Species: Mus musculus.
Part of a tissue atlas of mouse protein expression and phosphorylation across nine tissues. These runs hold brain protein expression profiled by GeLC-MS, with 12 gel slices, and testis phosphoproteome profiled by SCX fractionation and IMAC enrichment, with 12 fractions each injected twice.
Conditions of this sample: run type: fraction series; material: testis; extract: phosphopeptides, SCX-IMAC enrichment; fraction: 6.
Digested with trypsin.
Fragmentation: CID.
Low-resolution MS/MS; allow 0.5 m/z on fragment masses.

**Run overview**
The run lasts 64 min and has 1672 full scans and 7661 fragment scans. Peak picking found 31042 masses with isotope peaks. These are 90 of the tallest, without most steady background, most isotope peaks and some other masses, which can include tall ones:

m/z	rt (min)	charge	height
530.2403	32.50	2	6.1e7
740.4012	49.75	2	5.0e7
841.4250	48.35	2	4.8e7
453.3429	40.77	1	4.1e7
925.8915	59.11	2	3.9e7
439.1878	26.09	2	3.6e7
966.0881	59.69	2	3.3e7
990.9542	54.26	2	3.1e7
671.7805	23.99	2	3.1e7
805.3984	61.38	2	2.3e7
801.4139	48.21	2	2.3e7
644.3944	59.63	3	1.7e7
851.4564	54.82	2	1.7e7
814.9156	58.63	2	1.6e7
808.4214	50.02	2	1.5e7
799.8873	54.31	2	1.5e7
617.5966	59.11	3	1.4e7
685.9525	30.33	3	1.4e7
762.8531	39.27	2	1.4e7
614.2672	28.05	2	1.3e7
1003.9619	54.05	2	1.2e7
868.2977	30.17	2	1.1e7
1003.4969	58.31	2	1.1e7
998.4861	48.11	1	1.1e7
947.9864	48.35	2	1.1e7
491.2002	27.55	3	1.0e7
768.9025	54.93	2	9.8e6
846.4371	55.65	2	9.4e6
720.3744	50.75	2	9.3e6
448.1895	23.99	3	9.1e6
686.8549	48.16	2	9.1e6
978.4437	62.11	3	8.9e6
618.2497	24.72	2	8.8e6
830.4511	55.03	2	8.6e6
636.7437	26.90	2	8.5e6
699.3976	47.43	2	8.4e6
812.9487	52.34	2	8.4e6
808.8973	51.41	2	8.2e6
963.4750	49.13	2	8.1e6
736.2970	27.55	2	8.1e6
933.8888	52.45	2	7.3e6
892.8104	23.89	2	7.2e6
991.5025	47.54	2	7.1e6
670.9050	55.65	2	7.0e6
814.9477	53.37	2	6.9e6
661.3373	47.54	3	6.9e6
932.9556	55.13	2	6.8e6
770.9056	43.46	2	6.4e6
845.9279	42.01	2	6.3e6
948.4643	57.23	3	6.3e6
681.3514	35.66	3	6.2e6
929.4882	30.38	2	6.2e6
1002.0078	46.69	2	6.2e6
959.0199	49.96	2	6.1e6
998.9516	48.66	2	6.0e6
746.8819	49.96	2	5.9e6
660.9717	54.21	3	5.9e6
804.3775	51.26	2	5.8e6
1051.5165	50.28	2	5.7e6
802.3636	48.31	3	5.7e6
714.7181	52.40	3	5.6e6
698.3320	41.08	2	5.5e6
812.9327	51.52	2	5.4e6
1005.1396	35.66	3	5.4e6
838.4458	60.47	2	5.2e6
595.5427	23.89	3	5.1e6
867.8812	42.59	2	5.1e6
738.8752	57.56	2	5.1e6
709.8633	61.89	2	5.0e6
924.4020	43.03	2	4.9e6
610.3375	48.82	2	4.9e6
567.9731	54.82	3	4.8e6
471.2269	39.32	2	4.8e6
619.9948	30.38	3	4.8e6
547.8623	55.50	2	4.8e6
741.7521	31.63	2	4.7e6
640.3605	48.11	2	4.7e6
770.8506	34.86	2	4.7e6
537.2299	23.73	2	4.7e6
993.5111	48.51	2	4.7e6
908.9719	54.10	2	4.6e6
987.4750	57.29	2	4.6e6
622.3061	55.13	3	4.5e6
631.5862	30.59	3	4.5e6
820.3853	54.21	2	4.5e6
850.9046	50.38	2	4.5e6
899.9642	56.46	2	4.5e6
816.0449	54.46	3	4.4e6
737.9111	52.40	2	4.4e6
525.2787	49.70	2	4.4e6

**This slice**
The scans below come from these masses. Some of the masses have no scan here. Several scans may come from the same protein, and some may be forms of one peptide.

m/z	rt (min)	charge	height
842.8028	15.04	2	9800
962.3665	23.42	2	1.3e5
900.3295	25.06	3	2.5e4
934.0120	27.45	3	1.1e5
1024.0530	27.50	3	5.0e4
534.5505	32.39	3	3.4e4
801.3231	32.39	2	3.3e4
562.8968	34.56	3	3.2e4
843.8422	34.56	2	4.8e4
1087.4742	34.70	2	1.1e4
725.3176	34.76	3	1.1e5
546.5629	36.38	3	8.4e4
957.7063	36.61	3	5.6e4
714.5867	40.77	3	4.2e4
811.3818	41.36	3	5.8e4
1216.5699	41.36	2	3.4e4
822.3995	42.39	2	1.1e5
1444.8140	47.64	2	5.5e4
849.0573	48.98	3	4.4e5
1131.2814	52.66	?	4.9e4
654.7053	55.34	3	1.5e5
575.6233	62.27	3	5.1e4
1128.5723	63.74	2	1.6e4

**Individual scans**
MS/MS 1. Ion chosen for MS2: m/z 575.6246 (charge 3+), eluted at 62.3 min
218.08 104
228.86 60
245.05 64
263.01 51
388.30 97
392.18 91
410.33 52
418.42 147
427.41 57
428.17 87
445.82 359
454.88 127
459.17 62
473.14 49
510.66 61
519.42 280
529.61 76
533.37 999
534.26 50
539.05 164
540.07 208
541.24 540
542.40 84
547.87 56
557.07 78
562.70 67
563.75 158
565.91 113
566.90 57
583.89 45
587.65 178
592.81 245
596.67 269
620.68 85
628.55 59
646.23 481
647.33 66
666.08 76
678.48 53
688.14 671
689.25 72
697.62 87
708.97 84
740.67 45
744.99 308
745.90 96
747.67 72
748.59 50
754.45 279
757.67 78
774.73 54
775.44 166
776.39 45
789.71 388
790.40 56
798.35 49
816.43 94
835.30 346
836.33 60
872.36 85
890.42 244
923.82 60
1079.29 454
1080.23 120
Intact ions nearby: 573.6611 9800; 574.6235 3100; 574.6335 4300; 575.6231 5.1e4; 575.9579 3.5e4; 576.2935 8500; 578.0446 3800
Proposed peptide: APC[Carbamidomethyl]VLFFDELDSIAK
Probability: 0.99
Could also be: none
Fragment matches: 218.08 -> y2 | 533.37 -> y5 | 646.23 -> y6 | 775.44 -> y7 | 388.30 -> y7++ | 890.42 -> y8 | 445.82 -> y8++ | 519.42 -> y9++ | 592.81 -> y10++ | 428.17 -> b4 | 541.24 -> b5 | 688.14 -> b6 | 835.30 -> b7 | 1079.29 -> b9 | 540.07 -> b9++ | 596.67 -> b10++ | 697.62 -> b12++ | 754.45 -> b13++ | 789.71 -> b14++ | 872.36 -> y8-H2O | 587.65 -> b10-H2O++ | 418.42 -> b7++ or y4 | 534.26 -> y5 13C | 542.40 -> b5 13C | 647.33 -> y6 13C | 689.25 -> b6 13C | 776.39 -> y7 13C | 836.33 -> b7 13C | 1080.23 -> b9 13C

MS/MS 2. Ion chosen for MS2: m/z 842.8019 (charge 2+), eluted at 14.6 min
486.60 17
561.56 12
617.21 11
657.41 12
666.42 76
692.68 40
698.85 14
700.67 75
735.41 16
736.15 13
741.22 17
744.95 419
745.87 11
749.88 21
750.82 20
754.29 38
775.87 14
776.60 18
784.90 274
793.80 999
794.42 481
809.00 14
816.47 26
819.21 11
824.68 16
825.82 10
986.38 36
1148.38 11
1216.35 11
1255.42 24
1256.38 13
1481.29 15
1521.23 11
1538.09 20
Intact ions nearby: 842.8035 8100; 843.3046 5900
Proposed peptide: SVS[Phospho]DDDS[Phospho]EETQKGK
Probability: 0.85
Could also be: SVS[Phospho]DDDSEET[Phospho]QKGK (0.05); S[Phospho]VSDDDS[Phospho]EETQKGK (0.05)
Fragment matches for the leading candidate: 986.38 -> y8 | 666.42 -> y11++ | 700.67 -> y12-H3PO4++ | 1255.42 -> b11-H3PO4 | 692.68 -> b12-H3PO4++ | 793.80 -> precursor-H3PO4++ | 1256.38 -> b11-H3PO4 13C

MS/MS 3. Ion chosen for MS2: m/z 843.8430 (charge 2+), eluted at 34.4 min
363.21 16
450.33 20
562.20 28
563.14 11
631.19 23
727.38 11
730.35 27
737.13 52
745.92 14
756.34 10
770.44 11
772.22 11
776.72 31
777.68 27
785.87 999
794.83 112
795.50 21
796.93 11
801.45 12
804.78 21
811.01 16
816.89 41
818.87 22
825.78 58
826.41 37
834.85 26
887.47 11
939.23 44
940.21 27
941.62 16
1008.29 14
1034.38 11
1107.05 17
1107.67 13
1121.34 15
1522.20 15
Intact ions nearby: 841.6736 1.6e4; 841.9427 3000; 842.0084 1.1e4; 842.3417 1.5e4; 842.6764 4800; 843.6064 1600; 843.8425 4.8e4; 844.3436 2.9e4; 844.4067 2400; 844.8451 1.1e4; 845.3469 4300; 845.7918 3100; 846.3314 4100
Proposed peptide: EGNHAAS[Phospho]PLS[Phospho]LSSEK
Probability: 0.85
Could also be: EGNHAAS[Phospho]PLSLS[Phospho]SEK (0.10)
Fragment matches for the leading candidate: 363.21 -> y3 | 450.33 -> y4 | 562.20 -> b6-H2O | 939.23 -> b9-H2O | 794.83 -> precursor-H3PO4++ | 834.85 -> precursor-H2O++ | 940.21 -> b9-H2O 13C

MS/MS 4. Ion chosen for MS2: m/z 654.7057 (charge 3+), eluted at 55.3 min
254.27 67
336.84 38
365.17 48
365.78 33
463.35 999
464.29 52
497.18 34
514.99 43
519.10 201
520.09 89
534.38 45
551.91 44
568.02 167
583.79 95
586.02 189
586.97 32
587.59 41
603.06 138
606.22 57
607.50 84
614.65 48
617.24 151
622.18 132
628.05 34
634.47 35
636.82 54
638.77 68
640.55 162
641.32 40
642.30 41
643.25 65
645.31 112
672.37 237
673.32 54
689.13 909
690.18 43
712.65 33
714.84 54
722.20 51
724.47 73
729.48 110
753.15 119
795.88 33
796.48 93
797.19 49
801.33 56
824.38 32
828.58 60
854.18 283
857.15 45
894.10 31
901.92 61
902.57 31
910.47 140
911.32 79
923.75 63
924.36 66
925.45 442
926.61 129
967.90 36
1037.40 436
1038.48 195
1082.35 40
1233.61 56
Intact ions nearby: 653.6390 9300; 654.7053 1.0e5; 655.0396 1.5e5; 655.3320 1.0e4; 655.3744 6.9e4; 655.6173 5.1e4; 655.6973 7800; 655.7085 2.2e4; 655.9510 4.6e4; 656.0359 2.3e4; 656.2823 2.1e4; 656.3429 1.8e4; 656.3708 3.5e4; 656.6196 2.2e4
Proposed peptide: QPLFSPGPRGPVLTPSRR
Probability: 0.80
Could also be: something else (0.20)
Fragment matches: 729.48 -> y6 | 365.17 -> y6++ | 828.58 -> y7 | 925.45 -> y8 | 463.35 -> y8++ | 824.38 -> b8 | 1037.40 -> b10 | 519.10 -> b10++ | 568.02 -> b11++ | 1233.61 -> b12 | 617.24 -> b12++ | 724.47 -> b14++ | 497.18 -> y4-H2O | 926.61 -> y8 13C | 1038.48 -> b10 13C

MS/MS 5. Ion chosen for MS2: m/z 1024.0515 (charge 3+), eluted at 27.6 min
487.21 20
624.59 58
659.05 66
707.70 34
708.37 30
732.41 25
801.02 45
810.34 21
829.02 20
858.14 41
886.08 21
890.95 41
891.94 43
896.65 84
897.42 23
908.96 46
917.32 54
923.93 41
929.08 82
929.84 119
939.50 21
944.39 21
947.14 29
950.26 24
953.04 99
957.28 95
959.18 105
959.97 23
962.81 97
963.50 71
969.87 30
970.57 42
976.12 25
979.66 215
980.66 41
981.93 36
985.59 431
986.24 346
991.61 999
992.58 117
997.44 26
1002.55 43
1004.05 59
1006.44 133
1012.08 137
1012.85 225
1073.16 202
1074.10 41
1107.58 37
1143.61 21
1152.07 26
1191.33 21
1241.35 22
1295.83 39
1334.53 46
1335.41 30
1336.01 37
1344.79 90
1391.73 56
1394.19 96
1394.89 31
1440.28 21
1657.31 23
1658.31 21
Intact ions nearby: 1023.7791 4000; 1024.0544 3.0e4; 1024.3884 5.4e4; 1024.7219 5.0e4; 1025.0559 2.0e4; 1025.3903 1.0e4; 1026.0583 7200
Proposed peptide: SPTPSTTSS[Phospho]PC[Carbamidomethyl]ASEADS[Phospho]GEEEC[Carbamidomethyl]RSQPR
Probability: 0.30
Could also be: S[Phospho]PTPSTTSSPC[Carbamidomethyl]ASEADS[Phospho]GEEEC[Carbamidomethyl]RSQPR (0.25); SPT[Phospho]PSTTSSPC[Carbamidomethyl]ASEADS[Phospho]GEEEC[Carbamidomethyl]RSQPR (0.10); SPTPS[Phospho]TTSSPC[Carbamidomethyl]ASEADS[Phospho]GEEEC[Carbamidomethyl]RSQPR (0.05); something else (0.30)
Fragment matches for the leading candidate: 487.21 -> y4 | 801.02 -> y13++ | 908.96 -> y15++ | 944.39 -> y16++ | 1073.16 -> y18++ | 1344.79 -> y23++ | 929.08 -> y24+++ | 962.81 -> y25+++ | 829.02 -> b16++ | 659.05 -> y11-H3PO4++ | 1107.58 -> y19-H3PO4++ | 891.94 -> b18-H3PO4++ | 896.65 -> y24-H3PO4+++ or y23+++ | 991.61 -> precursor-H3PO4+++

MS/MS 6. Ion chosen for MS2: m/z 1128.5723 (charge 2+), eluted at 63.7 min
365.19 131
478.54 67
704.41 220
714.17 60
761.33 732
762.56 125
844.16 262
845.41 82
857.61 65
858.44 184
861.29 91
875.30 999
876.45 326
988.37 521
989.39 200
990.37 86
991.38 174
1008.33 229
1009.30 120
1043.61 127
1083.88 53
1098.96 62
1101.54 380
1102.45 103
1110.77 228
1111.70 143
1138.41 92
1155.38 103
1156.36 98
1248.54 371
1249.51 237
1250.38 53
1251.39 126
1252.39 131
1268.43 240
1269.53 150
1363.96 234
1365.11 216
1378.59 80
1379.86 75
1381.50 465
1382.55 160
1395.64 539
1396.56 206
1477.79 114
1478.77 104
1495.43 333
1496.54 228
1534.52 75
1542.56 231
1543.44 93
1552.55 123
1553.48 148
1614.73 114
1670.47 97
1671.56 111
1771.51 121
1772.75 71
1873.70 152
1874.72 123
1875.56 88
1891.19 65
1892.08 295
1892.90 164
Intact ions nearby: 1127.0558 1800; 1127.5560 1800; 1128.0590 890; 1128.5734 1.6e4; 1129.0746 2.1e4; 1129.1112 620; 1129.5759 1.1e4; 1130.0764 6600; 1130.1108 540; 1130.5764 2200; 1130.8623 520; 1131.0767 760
Proposed peptide: AVANETGAFFFLINGPEIMSK
Probability: 0.99
Could also be: none
Fragment matches: 365.19 -> y3 | 704.41 -> y6 | 761.33 -> y7 | 875.30 -> y8 | 988.37 -> y9 | 1101.54 -> y10 | 1248.54 -> y11 | 1395.64 -> y12 | 1542.56 -> y13 | 1043.61 -> y19++ | 714.17 -> b8 | 861.29 -> b9 | 1008.33 -> b10 | 1155.38 -> b11 | 1268.43 -> b12 | 1381.50 -> b13 | 1495.43 -> b14 | 1552.55 -> b15 | 1892.08 -> b18 | 1378.59 -> y12-NH3 | 1083.88 -> y20-H2O++ | 844.16 -> b9-NH3 | 991.38 -> b10-NH3 | 1138.41 -> b11-NH3 | 1251.39 -> b12-NH3 | 1534.52 -> b15-H2O | 1873.70 -> b18-H2O | 876.45 -> y8 13C | 989.39 -> y9 13C | 1009.30 -> b10 13C | 1102.45 -> y10 13C | 1249.51 -> y11 13C | 1269.53 -> b12 13C | 1382.55 -> b13 13C | 1396.56 -> y12 13C | 1496.54 -> b14 13C | 1543.44 -> y13 13C | 1553.48 -> b15 13C | 1874.72 -> b18-H2O 13C | 1892.90 -> b18 13C

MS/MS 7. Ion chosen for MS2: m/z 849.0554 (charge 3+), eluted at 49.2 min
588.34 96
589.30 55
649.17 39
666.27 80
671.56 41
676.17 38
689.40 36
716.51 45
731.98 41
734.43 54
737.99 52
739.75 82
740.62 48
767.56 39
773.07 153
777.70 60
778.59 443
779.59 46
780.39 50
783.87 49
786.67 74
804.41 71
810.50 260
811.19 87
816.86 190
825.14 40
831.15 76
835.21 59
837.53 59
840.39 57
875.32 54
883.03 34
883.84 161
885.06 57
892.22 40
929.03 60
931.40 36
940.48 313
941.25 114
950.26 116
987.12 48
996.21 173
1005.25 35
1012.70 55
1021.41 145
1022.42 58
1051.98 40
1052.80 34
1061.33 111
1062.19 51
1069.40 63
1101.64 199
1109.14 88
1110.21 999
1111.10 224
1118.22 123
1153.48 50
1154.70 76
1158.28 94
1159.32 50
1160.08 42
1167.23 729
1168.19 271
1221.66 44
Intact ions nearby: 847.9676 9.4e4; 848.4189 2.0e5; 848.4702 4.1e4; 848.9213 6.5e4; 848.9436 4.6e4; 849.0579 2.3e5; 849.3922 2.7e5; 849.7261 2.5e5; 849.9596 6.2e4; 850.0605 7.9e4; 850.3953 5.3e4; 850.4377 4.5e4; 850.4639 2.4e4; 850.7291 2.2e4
Proposed peptide: LVNPLELGNS[Phospho]SS[Phospho]QDEITTPSRK
Probability: 0.25
Could also be: LVNPLELGNSS[Phospho]S[Phospho]QDEITTPSRK (0.20); LVNPLELGNS[Phospho]S[Phospho]SQDEITTPSRK (0.20); something else (0.35)
Fragment matches for the leading candidate: 588.34 -> y5 | 689.40 -> y6 | 883.84 -> y15++ | 940.48 -> y16++ | 1061.33 -> y18++ | 1110.21 -> y19++ | 1167.23 -> y20++ | 778.59 -> y20+++ | 666.27 -> b6 | 950.26 -> b9 | 1118.22 -> y20-H3PO4++

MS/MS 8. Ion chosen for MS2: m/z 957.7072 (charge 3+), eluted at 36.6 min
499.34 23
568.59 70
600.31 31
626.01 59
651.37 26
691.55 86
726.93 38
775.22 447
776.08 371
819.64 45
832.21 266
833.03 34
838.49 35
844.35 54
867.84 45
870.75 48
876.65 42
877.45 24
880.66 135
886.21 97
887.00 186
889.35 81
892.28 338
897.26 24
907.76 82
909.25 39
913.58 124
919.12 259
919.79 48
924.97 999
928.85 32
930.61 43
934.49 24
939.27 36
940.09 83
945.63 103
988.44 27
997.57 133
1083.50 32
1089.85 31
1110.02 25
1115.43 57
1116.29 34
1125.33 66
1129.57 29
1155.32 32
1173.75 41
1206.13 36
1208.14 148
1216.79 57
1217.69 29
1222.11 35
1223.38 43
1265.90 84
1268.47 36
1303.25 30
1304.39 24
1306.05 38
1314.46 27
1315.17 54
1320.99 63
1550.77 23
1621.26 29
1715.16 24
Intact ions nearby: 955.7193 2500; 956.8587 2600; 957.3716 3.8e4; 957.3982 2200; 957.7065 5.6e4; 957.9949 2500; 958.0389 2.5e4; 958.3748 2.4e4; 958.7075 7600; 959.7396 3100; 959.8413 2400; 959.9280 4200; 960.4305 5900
Proposed peptide: NGAGQS[Phospho]S[Phospho]DSEDLPAMDSSSNC[Carbamidomethyl]TPVKR as its M+1 isotope
Probability: 0.45
Could also be: NGAGQSS[Phospho]DS[Phospho]EDLPAMDSSSNC[Carbamidomethyl]TPVKR as its M+1 isotope (0.30); NGAGQS[Phospho]SDS[Phospho]EDLPAMDSSSNC[Carbamidomethyl]TPVKR as its M+1 isotope (0.20)
Fragment matches for the leading candidate: 499.34 -> y4 | 600.31 -> y5 | 626.01 -> y11++ | 691.55 -> y12++ | 775.22 -> y14++ | 832.21 -> y15++ | 889.35 -> y16++ | 997.57 -> y18++ | 1222.11 -> y21++ | 1314.46 -> y23++ | 1208.14 -> b11 | 880.66 -> y16-H2O++ | 1265.90 -> y23-H3PO4++ | 887.00 -> y25-H3PO4+++ | 913.58 -> y25-H2O+++ | 1223.38 -> b12-H3PO4 | 924.97 -> precursor-H3PO4+++

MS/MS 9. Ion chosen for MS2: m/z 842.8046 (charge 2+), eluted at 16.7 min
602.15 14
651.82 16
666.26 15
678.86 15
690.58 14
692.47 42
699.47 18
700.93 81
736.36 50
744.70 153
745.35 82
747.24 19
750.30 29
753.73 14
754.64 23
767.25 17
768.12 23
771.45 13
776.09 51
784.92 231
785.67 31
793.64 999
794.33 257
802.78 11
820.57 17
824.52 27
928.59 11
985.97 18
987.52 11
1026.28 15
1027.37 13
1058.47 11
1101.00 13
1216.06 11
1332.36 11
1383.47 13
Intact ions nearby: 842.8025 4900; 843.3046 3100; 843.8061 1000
Proposed peptide: SVS[Phospho]DDDS[Phospho]EETQKGK
Probability: 0.80
Could also be: S[Phospho]VSDDDS[Phospho]EETQKGK (0.10); SVS[Phospho]DDDSEET[Phospho]QKGK (0.05)
Fragment matches for the leading candidate: 700.93 -> y12-H3PO4++ | 768.12 -> b7-H3PO4 | 692.47 -> b12-H3PO4++ | 793.64 -> precursor-H3PO4++

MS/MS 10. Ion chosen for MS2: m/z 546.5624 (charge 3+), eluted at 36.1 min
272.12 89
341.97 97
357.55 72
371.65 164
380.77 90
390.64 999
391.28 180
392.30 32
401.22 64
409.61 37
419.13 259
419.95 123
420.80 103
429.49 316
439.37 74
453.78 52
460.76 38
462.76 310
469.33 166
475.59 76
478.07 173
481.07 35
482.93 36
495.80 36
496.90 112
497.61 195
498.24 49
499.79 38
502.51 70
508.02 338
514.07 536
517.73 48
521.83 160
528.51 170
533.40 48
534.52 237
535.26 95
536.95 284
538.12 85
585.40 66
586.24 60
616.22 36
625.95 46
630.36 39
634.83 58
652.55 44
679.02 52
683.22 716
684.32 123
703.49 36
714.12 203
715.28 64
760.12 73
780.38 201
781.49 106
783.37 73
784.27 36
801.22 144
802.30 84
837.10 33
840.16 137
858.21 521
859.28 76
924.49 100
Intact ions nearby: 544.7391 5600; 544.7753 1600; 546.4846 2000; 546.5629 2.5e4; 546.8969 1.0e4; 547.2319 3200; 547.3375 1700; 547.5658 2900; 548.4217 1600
Proposed peptide: KSYS[Phospho]PASGPPFS[Phospho]PR
Probability: 0.75
Could also be: KS[Phospho]YSPASGPPFS[Phospho]PR (0.15); KSY[Phospho]SPASGPPFS[Phospho]PR (0.10)
Fragment matches for the leading candidate: 272.12 -> y2 | 683.22 -> y5 | 780.38 -> y6 | 390.64 -> y6++ | 419.13 -> y7++ | 462.76 -> y8++ | 630.36 -> y11++ | 714.12 -> b6 | 357.55 -> b6++ | 801.22 -> b7 | 401.22 -> b7++ | 858.21 -> b8 | 478.07 -> b9++ | 616.22 -> b6-H3PO4 | 380.77 -> b8-H3PO4++ | 469.33 -> b9-H2O++ | 634.83 -> b12-H3PO4++ | 429.49 -> b8++ or b9-H3PO4++ | 514.07 -> precursor-H3PO4+++ | 684.32 -> y5 13C | 715.28 -> b6 13C | 781.49 -> y6 13C | 802.30 -> b7 13C | 859.28 -> b8 13C

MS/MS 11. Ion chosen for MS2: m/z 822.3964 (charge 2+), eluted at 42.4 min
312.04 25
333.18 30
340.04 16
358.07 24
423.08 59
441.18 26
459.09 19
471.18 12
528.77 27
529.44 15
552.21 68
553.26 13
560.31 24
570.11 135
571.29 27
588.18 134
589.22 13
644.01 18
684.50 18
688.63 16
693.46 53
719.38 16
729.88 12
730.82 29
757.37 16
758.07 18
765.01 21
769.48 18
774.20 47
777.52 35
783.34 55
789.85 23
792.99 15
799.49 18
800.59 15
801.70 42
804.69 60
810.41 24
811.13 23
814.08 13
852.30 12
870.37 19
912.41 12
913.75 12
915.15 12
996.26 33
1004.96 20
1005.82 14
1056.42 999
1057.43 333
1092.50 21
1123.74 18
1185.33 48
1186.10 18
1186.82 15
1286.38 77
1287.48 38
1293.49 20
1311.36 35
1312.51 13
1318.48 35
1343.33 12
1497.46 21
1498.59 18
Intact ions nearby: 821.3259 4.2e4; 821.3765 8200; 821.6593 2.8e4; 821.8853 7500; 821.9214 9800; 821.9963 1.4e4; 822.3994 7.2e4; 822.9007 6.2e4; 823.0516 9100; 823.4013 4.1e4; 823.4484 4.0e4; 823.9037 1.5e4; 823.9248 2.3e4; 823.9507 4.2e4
Proposed peptide: EEVTEPGGAGEAALWK
Probability: 0.99
Could also be: none
Fragment matches: 333.18 -> y2 | 774.20 -> y7 | 423.08 -> y8++ | 1056.42 -> y11 | 528.77 -> y11++ | 1185.33 -> y12 | 1286.38 -> y13 | 693.46 -> y14++ | 358.07 -> b3 | 1311.36 -> b14 | 1497.46 -> b15 | 441.18 -> b4-H2O | 560.31 -> a5 | 570.11 -> b5-H2O or y5-H2O | 588.18 -> y5 or b5 | 1057.43 -> y11 13C | 1287.48 -> y13 13C | 1312.51 -> b14 13C | 1498.59 -> b15 13C

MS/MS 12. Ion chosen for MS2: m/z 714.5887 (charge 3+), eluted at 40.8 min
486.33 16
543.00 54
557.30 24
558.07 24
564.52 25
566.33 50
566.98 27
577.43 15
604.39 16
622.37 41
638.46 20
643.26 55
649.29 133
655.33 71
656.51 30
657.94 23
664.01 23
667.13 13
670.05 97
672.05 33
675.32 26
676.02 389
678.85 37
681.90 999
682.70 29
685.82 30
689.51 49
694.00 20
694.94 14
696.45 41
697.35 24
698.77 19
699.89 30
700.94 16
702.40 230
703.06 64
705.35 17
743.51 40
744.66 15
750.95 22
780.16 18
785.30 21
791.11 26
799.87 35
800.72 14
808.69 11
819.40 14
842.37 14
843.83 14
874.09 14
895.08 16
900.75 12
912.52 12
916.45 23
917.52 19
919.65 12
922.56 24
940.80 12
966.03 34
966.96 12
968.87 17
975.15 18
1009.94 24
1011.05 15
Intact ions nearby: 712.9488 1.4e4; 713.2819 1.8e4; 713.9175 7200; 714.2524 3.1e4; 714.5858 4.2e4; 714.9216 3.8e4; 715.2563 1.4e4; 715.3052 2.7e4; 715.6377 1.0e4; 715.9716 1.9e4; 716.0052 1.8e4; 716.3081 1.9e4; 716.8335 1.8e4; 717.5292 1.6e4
Proposed peptide: not identified

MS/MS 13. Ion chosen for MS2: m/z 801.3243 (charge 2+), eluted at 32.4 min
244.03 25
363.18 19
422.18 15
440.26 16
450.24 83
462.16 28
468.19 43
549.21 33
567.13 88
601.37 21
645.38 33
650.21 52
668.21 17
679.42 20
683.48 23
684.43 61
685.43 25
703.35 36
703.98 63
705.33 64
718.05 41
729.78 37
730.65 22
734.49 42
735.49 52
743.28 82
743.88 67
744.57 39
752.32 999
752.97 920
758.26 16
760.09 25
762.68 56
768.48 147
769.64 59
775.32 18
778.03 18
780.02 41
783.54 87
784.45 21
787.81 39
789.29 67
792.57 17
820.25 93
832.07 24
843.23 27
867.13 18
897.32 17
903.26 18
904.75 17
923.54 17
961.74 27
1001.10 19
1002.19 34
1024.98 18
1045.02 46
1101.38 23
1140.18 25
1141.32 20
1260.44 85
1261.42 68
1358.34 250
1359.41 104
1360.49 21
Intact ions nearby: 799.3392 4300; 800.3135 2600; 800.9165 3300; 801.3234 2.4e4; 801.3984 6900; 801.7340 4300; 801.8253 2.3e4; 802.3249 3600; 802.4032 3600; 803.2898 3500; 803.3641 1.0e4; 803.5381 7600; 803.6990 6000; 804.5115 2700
Proposed peptide: SRPPYT[Phospho]DY[Phospho]VSTR
Probability: 0.98
Could also be: none
Fragment matches: 363.18 -> y3 | 462.16 -> y4 | 705.33 -> y5 | 820.25 -> y6 | 1358.34 -> y10 | 244.03 -> b2 | 601.37 -> b5 | 897.32 -> b7 | 1140.18 -> b8 | 903.26 -> y7-H3PO4 | 1260.44 -> y10-H3PO4 | 684.43 -> b6-H3PO4 | 752.32 -> precursor-H3PO4++ | 685.43 -> b6-H3PO4 13C | 1359.41 -> y10 13C

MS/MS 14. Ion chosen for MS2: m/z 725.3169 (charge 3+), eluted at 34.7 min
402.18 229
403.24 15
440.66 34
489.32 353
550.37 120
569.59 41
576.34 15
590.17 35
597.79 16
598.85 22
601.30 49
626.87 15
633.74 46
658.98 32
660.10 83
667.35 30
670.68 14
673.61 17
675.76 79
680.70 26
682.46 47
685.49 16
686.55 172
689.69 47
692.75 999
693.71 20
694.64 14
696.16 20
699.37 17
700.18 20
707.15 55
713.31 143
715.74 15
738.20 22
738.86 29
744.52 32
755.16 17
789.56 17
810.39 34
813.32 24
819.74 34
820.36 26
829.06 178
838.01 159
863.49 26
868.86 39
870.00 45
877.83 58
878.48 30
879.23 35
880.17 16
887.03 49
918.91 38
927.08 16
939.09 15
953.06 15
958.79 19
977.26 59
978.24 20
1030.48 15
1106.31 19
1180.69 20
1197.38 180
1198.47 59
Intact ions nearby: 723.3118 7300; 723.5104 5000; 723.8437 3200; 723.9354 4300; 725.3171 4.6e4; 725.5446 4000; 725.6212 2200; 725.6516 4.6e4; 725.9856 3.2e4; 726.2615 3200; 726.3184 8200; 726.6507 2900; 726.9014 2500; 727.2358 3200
Proposed peptide: LSHPPS[Phospho]PPSGC[Carbamidomethyl]PS[Phospho]PTIPASK
Probability: 0.85
Could also be: LS[Phospho]HPPSPPSGC[Carbamidomethyl]PS[Phospho]PTIPASK (0.10)
Fragment matches for the leading candidate: 402.18 -> y4 | 713.31 -> y7 | 977.26 -> y9 | 489.32 -> y9++ | 738.20 -> y14++ | 918.91 -> y17++ | 1197.38 -> b11 | 870.00 -> y17-H3PO4++ | 601.30 -> b6-H3PO4 | 550.37 -> b11-H3PO4++ | 598.85 -> b12-H3PO4++ | 682.46 -> b13-H3PO4++ | 838.01 -> b16-H3PO4++ | 692.75 -> precursor-H3PO4+++ | 403.24 -> y4 13C | 978.24 -> y9 13C | 1198.47 -> b11 13C

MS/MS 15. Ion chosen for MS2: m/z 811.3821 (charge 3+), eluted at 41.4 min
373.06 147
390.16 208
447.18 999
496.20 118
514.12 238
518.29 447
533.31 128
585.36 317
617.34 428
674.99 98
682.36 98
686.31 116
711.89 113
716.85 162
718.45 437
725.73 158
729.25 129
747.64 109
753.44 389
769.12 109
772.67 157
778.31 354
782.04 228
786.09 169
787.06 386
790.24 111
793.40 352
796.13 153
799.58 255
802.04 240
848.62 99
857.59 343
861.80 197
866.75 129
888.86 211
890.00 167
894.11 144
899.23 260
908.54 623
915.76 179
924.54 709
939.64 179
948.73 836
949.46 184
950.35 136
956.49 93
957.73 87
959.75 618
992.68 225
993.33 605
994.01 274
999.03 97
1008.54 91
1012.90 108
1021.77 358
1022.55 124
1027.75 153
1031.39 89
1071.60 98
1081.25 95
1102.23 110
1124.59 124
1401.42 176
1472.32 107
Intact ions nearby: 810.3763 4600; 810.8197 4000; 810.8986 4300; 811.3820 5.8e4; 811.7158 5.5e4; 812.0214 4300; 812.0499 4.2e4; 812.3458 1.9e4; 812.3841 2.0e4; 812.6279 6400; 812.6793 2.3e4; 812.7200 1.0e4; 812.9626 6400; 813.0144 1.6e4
Proposed peptide: SSPEIAPSDVTDESEAVTVAGNEK
Probability: 0.99
Could also be: none
Fragment matches: 390.16 -> y3 | 447.18 -> y4 | 518.29 -> y5 | 617.34 -> y6 | 718.45 -> y7 | 674.99 -> y13++ | 725.73 -> y14++ | 924.54 -> y18++ | 959.75 -> y19++ | 1081.25 -> y21++ | 514.12 -> b5 | 585.36 -> b6 | 682.36 -> b7 | 908.54 -> b18++ | 993.33 -> b20++ | 1021.77 -> b21++ | 496.20 -> b5-H2O | 799.58 -> b16-H2O++ or y8-H2O

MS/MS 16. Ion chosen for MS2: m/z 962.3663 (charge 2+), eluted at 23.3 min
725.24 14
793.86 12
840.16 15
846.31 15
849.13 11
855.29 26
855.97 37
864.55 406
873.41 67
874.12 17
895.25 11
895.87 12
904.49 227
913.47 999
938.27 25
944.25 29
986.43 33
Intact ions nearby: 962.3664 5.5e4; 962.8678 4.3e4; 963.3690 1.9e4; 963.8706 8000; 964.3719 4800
Proposed peptide: [Gln->pyro-Glu]-QKS[Phospho]VSDDDS[Phospho]EETQKGK
Probability: 0.20
Could also be: [Gln->pyro-Glu]-QKSVS[Phospho]DDDS[Phospho]EETQKGK (0.15); [Gln->pyro-Glu]-QKS[Phospho]VSDDDSEET[Phospho]QKGK (0.10); [Gln->pyro-Glu]-QKSVS[Phospho]DDDSEET[Phospho]QKGK (0.10); something else (0.45)
Fragment matches for the leading candidate: 986.43 -> y8 | 938.27 -> b8 | 725.24 -> b7-H3PO4 | 913.47 -> precursor-H3PO4++

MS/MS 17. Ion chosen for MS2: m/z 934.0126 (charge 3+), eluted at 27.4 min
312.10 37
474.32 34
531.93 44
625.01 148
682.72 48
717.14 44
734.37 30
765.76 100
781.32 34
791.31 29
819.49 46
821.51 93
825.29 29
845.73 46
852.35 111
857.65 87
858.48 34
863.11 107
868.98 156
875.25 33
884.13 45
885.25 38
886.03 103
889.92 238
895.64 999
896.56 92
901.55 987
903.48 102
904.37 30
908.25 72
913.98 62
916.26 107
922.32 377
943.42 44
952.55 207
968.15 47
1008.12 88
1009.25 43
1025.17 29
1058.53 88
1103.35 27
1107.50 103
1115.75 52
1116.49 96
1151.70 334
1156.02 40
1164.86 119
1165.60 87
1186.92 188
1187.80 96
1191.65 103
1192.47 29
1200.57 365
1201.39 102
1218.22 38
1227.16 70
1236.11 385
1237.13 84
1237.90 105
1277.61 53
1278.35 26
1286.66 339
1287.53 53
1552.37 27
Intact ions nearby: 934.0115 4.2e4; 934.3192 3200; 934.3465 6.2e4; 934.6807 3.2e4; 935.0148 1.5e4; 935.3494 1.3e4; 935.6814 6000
Proposed peptide: NNTAADT[Phospho]EDEES[Phospho]DGEDRGGGTSGSLR
Probability: 0.99
Could also be: none
Fragment matches: 734.37 -> y8 | 791.31 -> y9 | 474.32 -> y10++ | 531.93 -> y11++ | 1191.65 -> y12 | 625.01 -> y13++ | 765.76 -> y15++ | 952.55 -> y18++ | 1107.50 -> y20++ | 1200.57 -> y22++ | 1236.11 -> y23++ | 1286.66 -> y24++ | 1552.37 -> b13 | 781.32 -> y16-H3PO4++ | 845.73 -> y17-H3PO4++ | 886.03 -> y17-H2O++ | 903.48 -> y18-H3PO4++ | 943.42 -> y18-H2O++ | 968.15 -> y19-H3PO4++ | 1008.12 -> y19-H2O++ | 1058.53 -> y20-H3PO4++ | 1156.02 -> y21-H2O++ | 1151.70 -> y22-H3PO4++ | 1186.92 -> y23-H3PO4++ | 1237.90 -> y24-H3PO4++ | 1277.61 -> y24-H2O++ | 312.10 -> b3-H2O | 1164.86 -> y21++ or b23-H3PO4++ | 901.55 -> precursor-H3PO4+++ | 1192.47 -> y12 13C

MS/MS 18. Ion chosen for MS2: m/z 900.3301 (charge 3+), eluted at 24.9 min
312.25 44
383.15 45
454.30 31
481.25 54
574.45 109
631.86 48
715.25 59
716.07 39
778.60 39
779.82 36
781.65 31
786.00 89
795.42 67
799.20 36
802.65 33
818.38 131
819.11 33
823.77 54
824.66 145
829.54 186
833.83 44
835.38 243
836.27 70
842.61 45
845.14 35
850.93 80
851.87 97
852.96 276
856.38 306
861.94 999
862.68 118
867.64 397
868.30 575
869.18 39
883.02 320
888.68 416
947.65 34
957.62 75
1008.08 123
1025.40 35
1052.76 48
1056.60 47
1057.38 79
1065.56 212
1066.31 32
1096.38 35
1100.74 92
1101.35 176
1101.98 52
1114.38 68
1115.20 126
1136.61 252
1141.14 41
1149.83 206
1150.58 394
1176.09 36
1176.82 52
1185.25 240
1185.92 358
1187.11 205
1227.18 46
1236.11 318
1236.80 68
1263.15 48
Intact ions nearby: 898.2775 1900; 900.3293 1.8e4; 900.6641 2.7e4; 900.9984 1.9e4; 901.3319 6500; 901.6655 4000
Proposed peptide: NNTAADT[Phospho]EDEES[Phospho]DGEDRGGGTSGVR
Probability: 0.90
Could also be: NNTAADT[Phospho]EDEESDGEDRGGGTS[Phospho]GVR (0.05)
Fragment matches for the leading candidate: 481.25 -> y10++ | 574.45 -> y12++ | 631.86 -> y13++ | 715.25 -> y14++ | 1114.38 -> y20++ | 1149.83 -> y21++ | 1185.92 -> y22++ | 1236.11 -> y23++ | 824.66 -> y23+++ | 862.68 -> y24+++ | 1263.15 -> b24++ | 829.54 -> y9-NH3 | 795.42 -> y16-H3PO4++ | 835.38 -> y16-H2O++ | 852.96 -> y17-H3PO4++ | 1008.08 -> y19-H3PO4++ | 1065.56 -> y20-H3PO4++ | 1101.35 -> y21-H3PO4++ | 454.30 -> b5-H2O | 799.20 -> b8-H3PO4 | 867.64 -> precursor-H3PO4+++

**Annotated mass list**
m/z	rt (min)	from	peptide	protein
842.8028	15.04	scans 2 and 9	SVS[Phospho]DDDS[Phospho]EETQKGK (site uncertain)	Sycp2
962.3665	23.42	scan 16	[Gln->pyro-Glu]-QKS[Phospho]VSDDDS[Phospho]EETQKGK (only a guess)	Sycp2, if the peptide is right
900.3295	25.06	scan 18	NNTAADT[Phospho]EDEES[Phospho]DGEDRGGGTSGVR (site uncertain)	a variant or close relative of Nipbl
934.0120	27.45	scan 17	NNTAADT[Phospho]EDEES[Phospho]DGEDRGGGTSGSLR	Nipbl
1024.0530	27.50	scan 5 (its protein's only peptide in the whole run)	SPTPSTTSS[Phospho]PC[Carbamidomethyl]ASEADS[Phospho]GEEEC[Carbamidomethyl]RSQPR (only a guess)	Ssh2, if the peptide is right (rests on one peptide)
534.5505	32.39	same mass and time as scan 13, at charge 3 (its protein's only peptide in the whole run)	SRPPYT[Phospho]DY[Phospho]VSTR	Cilk1 (rests on one peptide)
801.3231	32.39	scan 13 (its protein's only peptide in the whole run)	SRPPYT[Phospho]DY[Phospho]VSTR	Cilk1 (rests on one peptide)
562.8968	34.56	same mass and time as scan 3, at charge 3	EGNHAAS[Phospho]PLS[Phospho]LSSEK (site uncertain)	Sycp2
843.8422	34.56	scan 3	EGNHAAS[Phospho]PLS[Phospho]LSSEK (site uncertain)	Sycp2
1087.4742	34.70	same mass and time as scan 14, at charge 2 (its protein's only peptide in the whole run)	LSHPPS[Phospho]PPSGC[Carbamidomethyl]PS[Phospho]PTIPASK (site uncertain)	Asxl2 (rests on one peptide)
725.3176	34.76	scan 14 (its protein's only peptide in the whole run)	LSHPPS[Phospho]PPSGC[Carbamidomethyl]PS[Phospho]PTIPASK (site uncertain)	Asxl2 (rests on one peptide)
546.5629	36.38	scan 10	KSYS[Phospho]PASGPPFS[Phospho]PR (site uncertain)	Sycp2
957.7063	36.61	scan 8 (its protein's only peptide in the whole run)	NGAGQS[Phospho]S[Phospho]DSEDLPAMDSSSNC[Carbamidomethyl]TPVKR as its M+1 isotope (site uncertain)	Arid4a (rests on one peptide)
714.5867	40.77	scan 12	unknown	-
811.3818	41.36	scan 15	SSPEIAPSDVTDESEAVTVAGNEK	Eps15
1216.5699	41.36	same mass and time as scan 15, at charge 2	SSPEIAPSDVTDESEAVTVAGNEK	Eps15
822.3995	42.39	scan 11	EEVTEPGGAGEAALWK	Tdrkh
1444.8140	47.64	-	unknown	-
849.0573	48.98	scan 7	LVNPLELGNS[Phospho]SS[Phospho]QDEITTPSRK (only a guess)	Sycp2, if the peptide is right
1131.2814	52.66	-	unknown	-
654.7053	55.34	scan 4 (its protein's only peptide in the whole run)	QPLFSPGPRGPVLTPSRR (uncertain)	Fam110a, if the peptide is right (rests on one peptide)
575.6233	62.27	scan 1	APC[Carbamidomethyl]VLFFDELDSIAK	Vcp
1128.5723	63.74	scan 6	AVANETGAFFFLINGPEIMSK	Vcp

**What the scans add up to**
- Scans 1 and 6: 2 peptides of Transitional endoplasmic reticulum ATPase (Vcp, Q01853). These scans cover residues 257-277 and 570-584 of its 806 residues.
- Scans 2, 3, 9 and 10: 3 peptides of Synaptonemal complex protein 2 (Sycp2, Q9CUU3). These scans cover residues 644-657, 1153-1166 and 1226-1240 of its 1500 residues. Scans 7 and 16 may belong here too.
- Scans 17 and 18: 2 peptides of Nipped-B-like protein (Nipbl, Q6KCD5) or of its close relatives.